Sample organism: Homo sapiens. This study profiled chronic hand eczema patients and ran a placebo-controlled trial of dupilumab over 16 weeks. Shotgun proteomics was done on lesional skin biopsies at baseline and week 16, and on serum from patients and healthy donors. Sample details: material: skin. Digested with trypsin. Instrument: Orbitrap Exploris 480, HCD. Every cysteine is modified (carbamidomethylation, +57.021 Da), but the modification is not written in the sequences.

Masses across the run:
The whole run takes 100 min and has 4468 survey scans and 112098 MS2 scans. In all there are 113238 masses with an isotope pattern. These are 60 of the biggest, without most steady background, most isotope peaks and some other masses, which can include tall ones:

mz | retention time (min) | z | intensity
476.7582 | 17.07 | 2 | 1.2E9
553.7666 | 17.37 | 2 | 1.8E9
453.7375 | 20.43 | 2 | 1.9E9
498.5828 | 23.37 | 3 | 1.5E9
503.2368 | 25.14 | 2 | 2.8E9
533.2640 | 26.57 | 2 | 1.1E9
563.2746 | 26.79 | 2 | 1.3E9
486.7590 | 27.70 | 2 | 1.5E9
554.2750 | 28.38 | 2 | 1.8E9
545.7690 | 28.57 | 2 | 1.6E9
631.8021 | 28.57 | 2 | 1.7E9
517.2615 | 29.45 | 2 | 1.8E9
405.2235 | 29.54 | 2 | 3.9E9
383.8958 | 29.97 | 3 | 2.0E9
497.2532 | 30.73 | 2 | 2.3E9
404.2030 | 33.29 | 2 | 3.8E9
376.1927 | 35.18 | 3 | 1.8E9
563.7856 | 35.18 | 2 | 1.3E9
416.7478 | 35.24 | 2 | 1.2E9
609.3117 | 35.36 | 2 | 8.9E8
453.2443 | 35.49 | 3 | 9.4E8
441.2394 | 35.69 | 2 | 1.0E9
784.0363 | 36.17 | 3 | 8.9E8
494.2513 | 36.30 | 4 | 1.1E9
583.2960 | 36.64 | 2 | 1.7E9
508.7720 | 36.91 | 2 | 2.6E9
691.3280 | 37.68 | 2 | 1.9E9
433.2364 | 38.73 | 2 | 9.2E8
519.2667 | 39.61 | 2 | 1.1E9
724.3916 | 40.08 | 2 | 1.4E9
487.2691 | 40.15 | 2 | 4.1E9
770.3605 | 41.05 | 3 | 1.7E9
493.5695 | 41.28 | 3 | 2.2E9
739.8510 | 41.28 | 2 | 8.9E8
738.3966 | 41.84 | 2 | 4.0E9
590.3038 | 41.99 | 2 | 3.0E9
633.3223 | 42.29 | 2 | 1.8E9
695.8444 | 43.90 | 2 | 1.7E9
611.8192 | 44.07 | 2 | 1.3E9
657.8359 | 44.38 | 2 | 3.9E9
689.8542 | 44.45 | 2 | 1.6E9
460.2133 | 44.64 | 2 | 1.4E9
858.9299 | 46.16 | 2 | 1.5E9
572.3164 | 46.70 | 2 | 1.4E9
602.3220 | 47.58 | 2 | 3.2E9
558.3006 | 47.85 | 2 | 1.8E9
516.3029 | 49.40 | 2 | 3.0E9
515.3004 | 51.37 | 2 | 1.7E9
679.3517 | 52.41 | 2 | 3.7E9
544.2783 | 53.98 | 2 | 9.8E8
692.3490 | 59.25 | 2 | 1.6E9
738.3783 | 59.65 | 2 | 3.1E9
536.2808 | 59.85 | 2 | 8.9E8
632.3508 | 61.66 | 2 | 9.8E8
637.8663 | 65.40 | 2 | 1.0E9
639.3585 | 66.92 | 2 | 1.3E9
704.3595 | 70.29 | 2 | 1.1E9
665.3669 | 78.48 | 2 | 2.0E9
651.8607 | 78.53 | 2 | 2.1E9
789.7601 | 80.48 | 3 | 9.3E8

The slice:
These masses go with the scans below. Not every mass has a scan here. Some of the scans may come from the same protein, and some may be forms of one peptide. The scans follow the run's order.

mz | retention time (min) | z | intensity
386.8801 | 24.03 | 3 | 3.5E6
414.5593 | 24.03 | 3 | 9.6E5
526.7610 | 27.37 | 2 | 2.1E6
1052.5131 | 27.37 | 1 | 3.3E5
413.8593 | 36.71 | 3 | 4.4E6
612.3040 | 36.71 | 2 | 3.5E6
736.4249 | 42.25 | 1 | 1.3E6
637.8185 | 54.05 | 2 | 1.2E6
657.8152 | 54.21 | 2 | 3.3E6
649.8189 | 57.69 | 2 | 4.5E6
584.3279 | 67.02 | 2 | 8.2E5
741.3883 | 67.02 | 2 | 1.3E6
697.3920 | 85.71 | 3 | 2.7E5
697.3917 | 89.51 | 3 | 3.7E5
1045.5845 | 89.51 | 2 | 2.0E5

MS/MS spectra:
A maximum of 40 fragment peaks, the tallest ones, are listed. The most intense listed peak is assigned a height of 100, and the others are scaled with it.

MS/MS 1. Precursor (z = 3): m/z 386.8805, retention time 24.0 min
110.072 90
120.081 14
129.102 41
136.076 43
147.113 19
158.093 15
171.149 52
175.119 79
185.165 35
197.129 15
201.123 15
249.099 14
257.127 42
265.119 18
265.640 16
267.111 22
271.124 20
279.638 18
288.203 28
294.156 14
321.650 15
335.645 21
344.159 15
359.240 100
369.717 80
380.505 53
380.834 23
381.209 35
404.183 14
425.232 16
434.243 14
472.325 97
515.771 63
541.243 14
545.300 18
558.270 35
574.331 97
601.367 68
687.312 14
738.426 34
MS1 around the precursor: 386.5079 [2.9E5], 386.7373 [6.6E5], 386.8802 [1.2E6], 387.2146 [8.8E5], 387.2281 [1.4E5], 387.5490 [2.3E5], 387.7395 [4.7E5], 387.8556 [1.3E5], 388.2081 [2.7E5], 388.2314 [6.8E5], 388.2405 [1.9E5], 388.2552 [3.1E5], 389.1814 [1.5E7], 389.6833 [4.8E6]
Ions assigned:
175.119: y1 +R
288.203: y2 +L
359.240: y3 +A
472.325: y4 +L
601.367: y5 +E
738.426: y6 +H
369.717: y6^2+
434.243: y7^2+ +E
515.771: y8^2+ +Y
558.270: b4
279.638: b4^2+
687.312: b5 +E
344.159: b5^2+
158.093: y1-17
425.232: y7-18^2+
404.183: b3-17
541.243: b4-17
271.124: b4-17^2+
335.645: b5-17^2+
381.209: parent-17^3+
249.099: internal-EH-18
267.111: internal-EH
110.072: imm H
136.076: imm Y
Top candidate: KYEHELALR [near certain, 99%]
From: Keratin, type I cytoskeletal 16 (KRT16, P08779) (or a close relative)

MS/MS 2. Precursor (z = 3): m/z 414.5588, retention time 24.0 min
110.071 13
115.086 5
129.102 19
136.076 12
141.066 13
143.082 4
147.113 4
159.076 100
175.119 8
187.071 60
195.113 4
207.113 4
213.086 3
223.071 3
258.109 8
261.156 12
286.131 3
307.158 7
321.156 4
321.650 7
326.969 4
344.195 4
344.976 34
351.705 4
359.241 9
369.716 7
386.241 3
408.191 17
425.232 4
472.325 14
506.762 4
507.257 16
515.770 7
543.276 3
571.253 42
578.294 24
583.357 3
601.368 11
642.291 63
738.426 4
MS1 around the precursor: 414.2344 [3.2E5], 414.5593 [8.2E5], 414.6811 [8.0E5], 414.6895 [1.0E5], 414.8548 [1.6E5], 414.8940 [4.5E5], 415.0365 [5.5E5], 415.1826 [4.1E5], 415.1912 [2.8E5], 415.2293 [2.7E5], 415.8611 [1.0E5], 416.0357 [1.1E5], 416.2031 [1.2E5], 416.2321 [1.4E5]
Relative to scan 1, the neutral mass is about 83.03 Da heavier. The two peak together, so the shorter may have broken off the longer in the ion source. The peaks in common include scan 1's y1, y3, y4, y5, y6, y6^2+ and y8^2+. Shifted by that mass, divided by the ion's charge: scan 1's b4^2+ to 321.156 (b5^2+ here).
Ions assigned:
175.119: y1 +R
359.241: y3 +AL
472.325: y4 +L
601.368: y5 +E
738.426: y6 +H
369.716: y6^2+
515.770: y8^2+ +YE
321.156: b5^2+
583.357: y5-18
425.232: y7-18^2+
506.762: y8-18^2+
507.257: y8-17^2+
195.113: b2-17
110.071: imm H
136.076: imm Y
Top candidate: T[Dehydrated]KYEHELALR [toss-up, 55%]; TKYE[Dehydrated]HELALR [long shot, 35%]
From: Keratin, type I cytoskeletal 16 (KRT16, P08779) (or a close relative)

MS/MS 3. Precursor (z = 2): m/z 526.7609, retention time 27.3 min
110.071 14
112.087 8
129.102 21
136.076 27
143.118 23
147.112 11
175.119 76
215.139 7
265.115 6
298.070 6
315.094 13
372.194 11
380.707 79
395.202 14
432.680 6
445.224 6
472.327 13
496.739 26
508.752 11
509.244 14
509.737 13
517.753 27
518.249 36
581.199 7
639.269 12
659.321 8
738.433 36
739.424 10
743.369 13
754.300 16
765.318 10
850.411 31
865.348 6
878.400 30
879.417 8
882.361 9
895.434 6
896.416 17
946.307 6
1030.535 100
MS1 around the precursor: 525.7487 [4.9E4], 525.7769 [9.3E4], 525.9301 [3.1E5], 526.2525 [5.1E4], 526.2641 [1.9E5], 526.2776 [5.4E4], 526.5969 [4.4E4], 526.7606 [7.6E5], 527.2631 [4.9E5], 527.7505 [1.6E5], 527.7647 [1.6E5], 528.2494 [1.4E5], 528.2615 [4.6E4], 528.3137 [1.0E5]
Compared with scan 1, the neutral mass is about 106.11 Da lighter. Shared peaks include that scan's y1, y4 and y6. Shifted by that mass: scan 1's b5 to 581.199 (b4 here).
Ions assigned:
175.119: y1 +R
472.327: y4 +LAL
738.433: y6 +HE
445.224: y7^2+ +E[Cation:Na]
315.094: b2 +YE[Cation:Na]
581.199: b4 +HE
765.318: b6 +LA
878.400: b7 +L
850.411: a7
517.753: parent-18^2+
518.249: parent-17^2+
110.071: imm H
112.087: imm R-17
136.076: imm Y
Top candidate: YEHELALR with a sodium ion in place of a proton (+21.982 Da) (unlocalised) [very likely, 90%]
From: Keratin, type I cytoskeletal 16 (KRT16, P08779) (or a close relative)

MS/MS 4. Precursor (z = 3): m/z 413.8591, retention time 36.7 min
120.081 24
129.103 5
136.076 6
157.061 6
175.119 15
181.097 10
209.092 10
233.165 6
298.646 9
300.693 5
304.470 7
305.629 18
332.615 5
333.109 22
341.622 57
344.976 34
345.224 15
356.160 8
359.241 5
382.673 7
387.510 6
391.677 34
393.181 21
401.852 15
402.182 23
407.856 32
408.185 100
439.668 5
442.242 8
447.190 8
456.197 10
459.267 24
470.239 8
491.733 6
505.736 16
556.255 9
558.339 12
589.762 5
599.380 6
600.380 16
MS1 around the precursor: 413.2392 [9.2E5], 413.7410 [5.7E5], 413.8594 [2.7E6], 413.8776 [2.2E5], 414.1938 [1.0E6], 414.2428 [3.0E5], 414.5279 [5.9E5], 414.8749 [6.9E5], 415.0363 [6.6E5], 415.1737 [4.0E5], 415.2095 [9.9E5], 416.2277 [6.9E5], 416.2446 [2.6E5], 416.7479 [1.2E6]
Ions assigned:
175.119: y1 +R
345.224: y3 +GL
459.267: y4 +N
558.339: y5 +V
356.160: y6^2+ +D[Cation:Ca]
391.677: y7^2+ +A
456.197: y8^2+ +E
304.470: y8^3+
505.736: y9^2+ +V
556.255: y10^2+ +T
442.242: y4-17
382.673: y7-18^2+
447.190: y8-18^2+
407.856: parent-18^3+
408.185: parent-17^3+
Top candidate: QTVEADVNGLR + a calcium ion in place of two protons (+37.947 Da) (site open) [very likely, 90%]
From: Keratin, type I cytoskeletal 16 (KRT16, P08779) (or a close relative)

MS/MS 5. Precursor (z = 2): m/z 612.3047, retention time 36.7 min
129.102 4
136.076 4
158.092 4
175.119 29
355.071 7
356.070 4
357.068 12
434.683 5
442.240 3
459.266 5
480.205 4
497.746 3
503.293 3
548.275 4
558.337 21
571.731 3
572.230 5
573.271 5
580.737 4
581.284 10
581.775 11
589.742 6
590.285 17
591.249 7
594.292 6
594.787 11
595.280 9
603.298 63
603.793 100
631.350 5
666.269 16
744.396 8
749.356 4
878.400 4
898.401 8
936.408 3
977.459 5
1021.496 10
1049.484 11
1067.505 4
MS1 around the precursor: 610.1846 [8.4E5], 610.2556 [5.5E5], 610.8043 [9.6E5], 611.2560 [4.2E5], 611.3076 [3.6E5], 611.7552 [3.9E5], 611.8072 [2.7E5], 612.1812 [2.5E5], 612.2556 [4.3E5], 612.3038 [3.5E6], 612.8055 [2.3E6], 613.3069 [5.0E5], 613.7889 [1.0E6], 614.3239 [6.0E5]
Compared with scan 4, the neutral mass is about 15.96 Da lighter. The peaks in common include that scan's y1, y4 and y5. Moved by the same mass, divided by the ion's charge: that scan's y9^2+ to 497.746, y10^2+ to 548.275.
Ions assigned:
175.119: y1 +R
459.266: y4 +NGL
558.337: y5 +V
744.396: y7 +AD
497.746: y9^2+ +VE[Cation:Na]
548.275: y10^2+ +T
480.205: b4
666.269: b6 +AD
936.408: b9 +VNG
1049.484: b10 +L
158.092: y1-17
442.240: y4-17
878.400: y8-17
977.459: y9-17
1021.496: a10
603.298: parent-18^2+
603.793: parent-17^2+
Top candidate: QTVEADVNGLR, carrying a sodium ion in place of a proton (+21.982 Da) at an undetermined site [very likely, 90%]
From: Keratin, type I cytoskeletal 16 (KRT16, P08779) (or a close relative)

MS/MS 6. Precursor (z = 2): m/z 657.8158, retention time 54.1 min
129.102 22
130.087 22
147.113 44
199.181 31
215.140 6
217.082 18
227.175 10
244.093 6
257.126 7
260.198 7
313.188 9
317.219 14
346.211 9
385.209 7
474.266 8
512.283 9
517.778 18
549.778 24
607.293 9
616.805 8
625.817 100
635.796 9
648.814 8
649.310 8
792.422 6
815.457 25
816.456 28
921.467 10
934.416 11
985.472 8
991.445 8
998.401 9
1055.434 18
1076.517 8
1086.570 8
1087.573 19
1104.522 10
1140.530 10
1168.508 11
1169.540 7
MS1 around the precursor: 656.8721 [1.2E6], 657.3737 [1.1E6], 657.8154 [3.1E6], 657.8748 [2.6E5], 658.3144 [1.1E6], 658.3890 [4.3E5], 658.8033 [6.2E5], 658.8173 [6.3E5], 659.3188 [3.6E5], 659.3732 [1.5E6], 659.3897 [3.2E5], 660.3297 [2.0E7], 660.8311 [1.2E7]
Ions assigned:
147.113: y1 +K
260.198: y2 +L
317.219: y3 +G
985.472: y8
549.778: y9^2+ +L
607.293: y10^2+ +D
217.082: b2 +TD
1055.434: b9
1168.508: b10 +L
129.102: y1-18
130.087: y1-17
792.422: y7-64
921.467: y8-64
517.778: y9-64^2+
934.416: b8-64
1104.522: b10-64
1140.530: a10
625.817: parent-64^2+
648.814: parent-18^2+
649.310: parent-18^2+ M+1
Top candidate: TDLEM[Oxidation]QIEGLK and a sodium ion in place of a proton (+21.982 Da), position not fixed by the fragments [very likely, 90%]
From: Keratin, type I cytoskeletal 16 (KRT16, P08779) (or a close relative)

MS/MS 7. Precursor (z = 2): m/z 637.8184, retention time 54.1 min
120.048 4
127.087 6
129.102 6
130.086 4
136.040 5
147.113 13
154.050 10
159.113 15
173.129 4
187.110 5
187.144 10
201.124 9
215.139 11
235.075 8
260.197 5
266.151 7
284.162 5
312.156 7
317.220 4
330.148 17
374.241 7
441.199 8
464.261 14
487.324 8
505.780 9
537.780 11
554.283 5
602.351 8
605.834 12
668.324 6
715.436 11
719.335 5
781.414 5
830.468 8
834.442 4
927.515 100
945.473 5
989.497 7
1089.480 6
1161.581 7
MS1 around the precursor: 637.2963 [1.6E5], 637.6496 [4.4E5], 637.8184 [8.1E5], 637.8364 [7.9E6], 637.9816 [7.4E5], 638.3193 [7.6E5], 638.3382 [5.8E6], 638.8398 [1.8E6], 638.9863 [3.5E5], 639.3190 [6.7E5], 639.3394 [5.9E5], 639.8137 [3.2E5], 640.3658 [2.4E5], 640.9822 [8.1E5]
Ions assigned:
147.113: y1 +K
260.197: y2 +L
317.220: y3 +G
834.442: y7
312.156: b3 +T[Dehydrated]DL
441.199: b4 +E
129.102: y1-18
130.086: y1-17
945.473: y8-18
284.162: a3
Top candidate: T[Dehydrated]DLEM[Oxidation]QIEGLK [long shot, 15%]; TD[Dehydrated]LEM[Oxidation]QIEGLK [long shot, 10%]; TDLE[Dehydrated]M[Oxidation]QIEGLK [long shot, 10%]
From: Keratin, type I cytoskeletal 16 (KRT16, P08779) (or a close relative), if the peptide is right

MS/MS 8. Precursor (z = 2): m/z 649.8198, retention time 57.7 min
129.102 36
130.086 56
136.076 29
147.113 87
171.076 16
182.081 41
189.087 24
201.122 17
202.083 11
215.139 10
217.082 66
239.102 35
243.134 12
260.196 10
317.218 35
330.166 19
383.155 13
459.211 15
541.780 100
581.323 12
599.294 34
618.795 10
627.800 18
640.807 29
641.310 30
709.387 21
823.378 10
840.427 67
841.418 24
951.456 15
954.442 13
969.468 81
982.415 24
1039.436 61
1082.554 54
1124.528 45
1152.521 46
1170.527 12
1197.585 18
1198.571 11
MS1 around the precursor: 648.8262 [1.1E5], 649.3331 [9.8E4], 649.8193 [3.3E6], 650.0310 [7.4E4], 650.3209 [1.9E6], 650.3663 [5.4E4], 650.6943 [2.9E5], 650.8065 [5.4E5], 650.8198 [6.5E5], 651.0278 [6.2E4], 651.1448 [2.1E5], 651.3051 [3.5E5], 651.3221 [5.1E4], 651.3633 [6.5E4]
Compared with scan 6, this peptide measures about 15.99 Da lighter. The peaks in common include that scan's b2, y1, y2 and y3. Shifted by that mass, divided by the ion's charge: scan 6's b9 to 1039.436, b10 to 1152.521, y8 to 969.468, y9^2+ to 541.780, y10^2+ to 599.294.
Ions assigned:
147.113: y1 +K
260.196: y2 +L
317.218: y3 +G
581.323: y5 +IE[Cation:Na]
709.387: y6 +Q
840.427: y7 +M
969.468: y8 +E
1082.554: y9 +L
541.780: y9^2+
1197.585: y10 +D
599.294: y10^2+
217.082: b2 +TD
330.166: b3 +L
459.211: b4 +E
982.415: b8
1039.436: b9 +G
1152.521: b10 +L
129.102: y1-18
130.086: y1-17
951.456: y8-18
189.087: a2
1124.528: a10
640.807: parent-18^2+
641.310: parent-17^2+
215.139: internal-LE-28
243.134: internal-LE
Top candidate: TDLEMQIEGLK with a sodium ion in place of a proton (+21.982 Da); the site is not settled [very likely, 90%]
From: Keratin, type I cytoskeletal 16 (KRT16, P08779) (or a close relative)

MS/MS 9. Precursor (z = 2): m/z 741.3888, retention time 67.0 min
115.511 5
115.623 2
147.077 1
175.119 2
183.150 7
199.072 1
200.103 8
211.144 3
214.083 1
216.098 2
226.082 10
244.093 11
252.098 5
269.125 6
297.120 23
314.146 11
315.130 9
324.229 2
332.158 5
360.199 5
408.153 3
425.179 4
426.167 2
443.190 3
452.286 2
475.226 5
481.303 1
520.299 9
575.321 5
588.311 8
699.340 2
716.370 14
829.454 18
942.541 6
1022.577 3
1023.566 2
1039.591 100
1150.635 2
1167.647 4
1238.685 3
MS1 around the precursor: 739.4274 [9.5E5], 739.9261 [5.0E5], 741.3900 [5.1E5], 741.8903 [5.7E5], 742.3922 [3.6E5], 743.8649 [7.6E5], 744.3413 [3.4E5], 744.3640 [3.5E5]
Ions assigned:
175.119: y1 +R
360.199: y3 +NA
475.226: y4 +D
588.311: y5 +I
716.370: y6 +Q
829.454: y7 +L
942.541: y8 +I
1039.591: y9 +P
520.299: y9^2+
1167.647: y10 +Q
1238.685: y11 +A
244.093: b2 +EN
315.130: b3 +A
443.190: b4 +Q
699.340: y6-17
575.321: y10-18^2+
226.082: b2-18
297.120: b3-18
425.179: b4-18
426.167: b4-17
216.098: a2
183.150: internal-PI-28
200.103: internal-AQ
211.144: internal-PI
314.146: internal-NAQ
324.229: internal-PIL
452.286: internal-QPIL
Top candidate: ENAQPILQIDNAR [near certain, 99%]
From: Keratin, type I cytoskeletal 16 (KRT16, P08779) (or a close relative)

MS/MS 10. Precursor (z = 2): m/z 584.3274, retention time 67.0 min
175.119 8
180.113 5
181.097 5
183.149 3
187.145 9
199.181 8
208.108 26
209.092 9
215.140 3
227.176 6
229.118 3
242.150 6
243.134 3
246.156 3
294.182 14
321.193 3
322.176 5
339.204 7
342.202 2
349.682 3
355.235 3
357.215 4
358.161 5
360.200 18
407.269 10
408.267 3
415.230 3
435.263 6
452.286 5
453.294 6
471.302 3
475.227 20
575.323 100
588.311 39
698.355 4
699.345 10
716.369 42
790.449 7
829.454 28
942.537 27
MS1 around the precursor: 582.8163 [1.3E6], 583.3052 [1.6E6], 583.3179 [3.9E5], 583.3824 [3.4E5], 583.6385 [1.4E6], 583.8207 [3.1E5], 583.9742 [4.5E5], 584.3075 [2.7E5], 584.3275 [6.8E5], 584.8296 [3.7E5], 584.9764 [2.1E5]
Against scan 9, this peptide measures about 314.12 Da lighter. The two peak together, so the shorter may have broken off the longer in the ion source. The peaks in common include that scan's y1, y3, y4, y5, y6, y7 and y8.
Ions assigned:
175.119: y1 +R
246.156: y2 +A
360.200: y3 +N
475.227: y4 +D
588.311: y5 +I
716.369: y6 +Q
829.454: y7 +L
415.230: y7^2+
942.537: y8 +I
339.204: b3 +QPI
452.286: b4 +L
698.355: y6-18
699.345: y6-17
349.682: y6-18^2+
208.108: b2-18
209.092: b2-17
321.193: b3-18
322.176: b3-17
435.263: b4-17
790.449: b7-18
575.323: parent-18^2+
199.181: internal-IL-28
227.176: internal-IL
229.118: internal-ID
242.150: internal-LQ
355.235: internal-ILQ
Top candidate: QPILQIDNAR [near certain, 99%]
From: Keratin, type I cytoskeletal 16 (KRT16, P08779) (or a close relative)

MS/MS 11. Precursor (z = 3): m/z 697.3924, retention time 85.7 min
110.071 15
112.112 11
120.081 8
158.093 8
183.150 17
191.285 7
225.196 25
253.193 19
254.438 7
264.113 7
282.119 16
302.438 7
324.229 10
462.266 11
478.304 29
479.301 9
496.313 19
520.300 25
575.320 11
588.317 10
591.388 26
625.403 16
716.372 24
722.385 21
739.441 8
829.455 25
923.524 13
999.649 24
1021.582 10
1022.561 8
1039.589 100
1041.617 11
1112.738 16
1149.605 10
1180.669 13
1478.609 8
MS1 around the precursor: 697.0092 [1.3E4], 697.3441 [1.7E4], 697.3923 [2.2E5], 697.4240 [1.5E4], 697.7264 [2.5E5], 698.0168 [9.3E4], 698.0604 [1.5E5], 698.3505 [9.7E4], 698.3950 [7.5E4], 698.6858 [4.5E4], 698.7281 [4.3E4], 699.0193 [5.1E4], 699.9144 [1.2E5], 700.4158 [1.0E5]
Ions assigned:
588.317: y5
716.372: y6 +Q
829.455: y7 +L
1039.589: y9 +PI
520.300: y9^2+
253.193: b2 +[Delta:H(2)C(2)]-II
324.229: b3 +A
496.313: b5 +AT
923.524: b9
158.093: y1-17
1021.582: y9-18
1022.561: y9-17
575.320: y10-18^2+
478.304: b5-18
591.388: b6-18
112.112: a1
225.196: a2
Top candidate: [Delta:H(2)C(2)]-IIAATIENAQPILQIDNAR [long shot, 35%]
From: Keratin, type I cytoskeletal 16 (KRT16, P08779) (or a close relative), if the peptide is right

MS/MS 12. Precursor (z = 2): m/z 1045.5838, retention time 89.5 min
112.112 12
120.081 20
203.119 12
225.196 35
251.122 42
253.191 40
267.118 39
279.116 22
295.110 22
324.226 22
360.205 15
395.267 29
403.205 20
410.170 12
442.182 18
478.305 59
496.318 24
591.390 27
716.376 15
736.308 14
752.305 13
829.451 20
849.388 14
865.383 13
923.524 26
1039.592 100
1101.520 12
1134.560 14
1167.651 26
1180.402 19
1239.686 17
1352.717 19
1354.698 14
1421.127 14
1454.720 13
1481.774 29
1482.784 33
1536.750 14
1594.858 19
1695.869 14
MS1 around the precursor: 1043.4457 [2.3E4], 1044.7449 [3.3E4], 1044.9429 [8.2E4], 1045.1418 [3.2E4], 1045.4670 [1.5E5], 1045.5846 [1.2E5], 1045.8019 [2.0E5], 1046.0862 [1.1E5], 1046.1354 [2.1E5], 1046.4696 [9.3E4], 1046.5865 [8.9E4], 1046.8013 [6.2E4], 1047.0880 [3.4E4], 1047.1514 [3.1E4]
Compared with scan 9, this peptide measures about 608.39 Da heavier. Shared peaks include that scan's y3, y6, y7, y9 and y10. Shifted by that mass: that scan's b3 to 923.524 (b9 here).
Ions assigned:
360.205: y3 +NAR
716.376: y6 +QID
829.451: y7 +L
1039.592: y9 +PI
1167.651: y10 +Q
1352.717: y12 +NA
1481.774: y13 +E
1594.858: y14 +I
1695.869: y15 +T
253.191: b2 +[Delta:H(2)C(2)]-II
324.226: b3 +A
395.267: b4 +A
496.318: b5 +T
923.524: b9
478.305: b5-18
591.390: b6-18
112.112: a1
225.196: a2
1482.784: y13 M+1
Top candidate: [Delta:H(2)C(2)]-IIAATIENAQPILQIDNAR [very likely, 90%]
From: Keratin, type I cytoskeletal 16 (KRT16, P08779) (or a close relative)

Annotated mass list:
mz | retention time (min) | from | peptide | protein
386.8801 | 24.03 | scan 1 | KYEHELALR | KRT16 (or a close relative)
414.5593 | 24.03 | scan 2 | T[Dehydrated]KYEHELALR (site uncertain) | KRT16 (or a close relative)
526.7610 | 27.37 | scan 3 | YEHELALR and a sodium ion in place of a proton (+21.982 Da), position not fixed by the fragments | KRT16 (or a close relative)
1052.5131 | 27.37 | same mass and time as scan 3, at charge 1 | YEHELALR + a sodium ion in place of a proton (+21.982 Da) (site open) | KRT16 (or a close relative)
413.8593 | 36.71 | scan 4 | QTVEADVNGLR and a calcium ion in place of two protons (+37.947 Da), position not fixed by the fragments | KRT16 (or a close relative)
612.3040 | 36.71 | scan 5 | QTVEADVNGLR and a sodium ion in place of a proton (+21.982 Da), position not fixed by the fragments | KRT16 (or a close relative)
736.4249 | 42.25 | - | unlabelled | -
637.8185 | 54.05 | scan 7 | T[Dehydrated]DLEM[Oxidation]QIEGLK (only a guess) | KRT16 (or a close relative), if the peptide is right
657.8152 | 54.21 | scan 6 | TDLEM[Oxidation]QIEGLK with a sodium ion in place of a proton (+21.982 Da); the site is not settled | KRT16 (or a close relative)
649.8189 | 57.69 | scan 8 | TDLEMQIEGLK + a sodium ion in place of a proton (+21.982 Da) (site open) | KRT16 (or a close relative)
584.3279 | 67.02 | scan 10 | QPILQIDNAR | KRT16 (or a close relative)
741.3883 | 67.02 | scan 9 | ENAQPILQIDNAR | KRT16 (or a close relative)
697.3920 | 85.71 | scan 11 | [Delta:H(2)C(2)]-IIAATIENAQPILQIDNAR (only a guess) | KRT16 (or a close relative), if the peptide is right
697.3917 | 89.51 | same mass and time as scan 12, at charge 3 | [Delta:H(2)C(2)]-IIAATIENAQPILQIDNAR | KRT16 (or a close relative)
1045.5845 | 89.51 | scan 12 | [Delta:H(2)C(2)]-IIAATIENAQPILQIDNAR | KRT16 (or a close relative)

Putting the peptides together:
- Scans 1, 2, 3, 4, 5, 6, 8, 9, 10 and 12: 8 peptides of Keratin, type I cytoskeletal 16 (KRT16, P08779). These scans cover residues 178-196, 204-224 and 235-245 of its 473 residues. 1 of the peptides could also come from a close relative. Scans 7 and 11 may belong here too.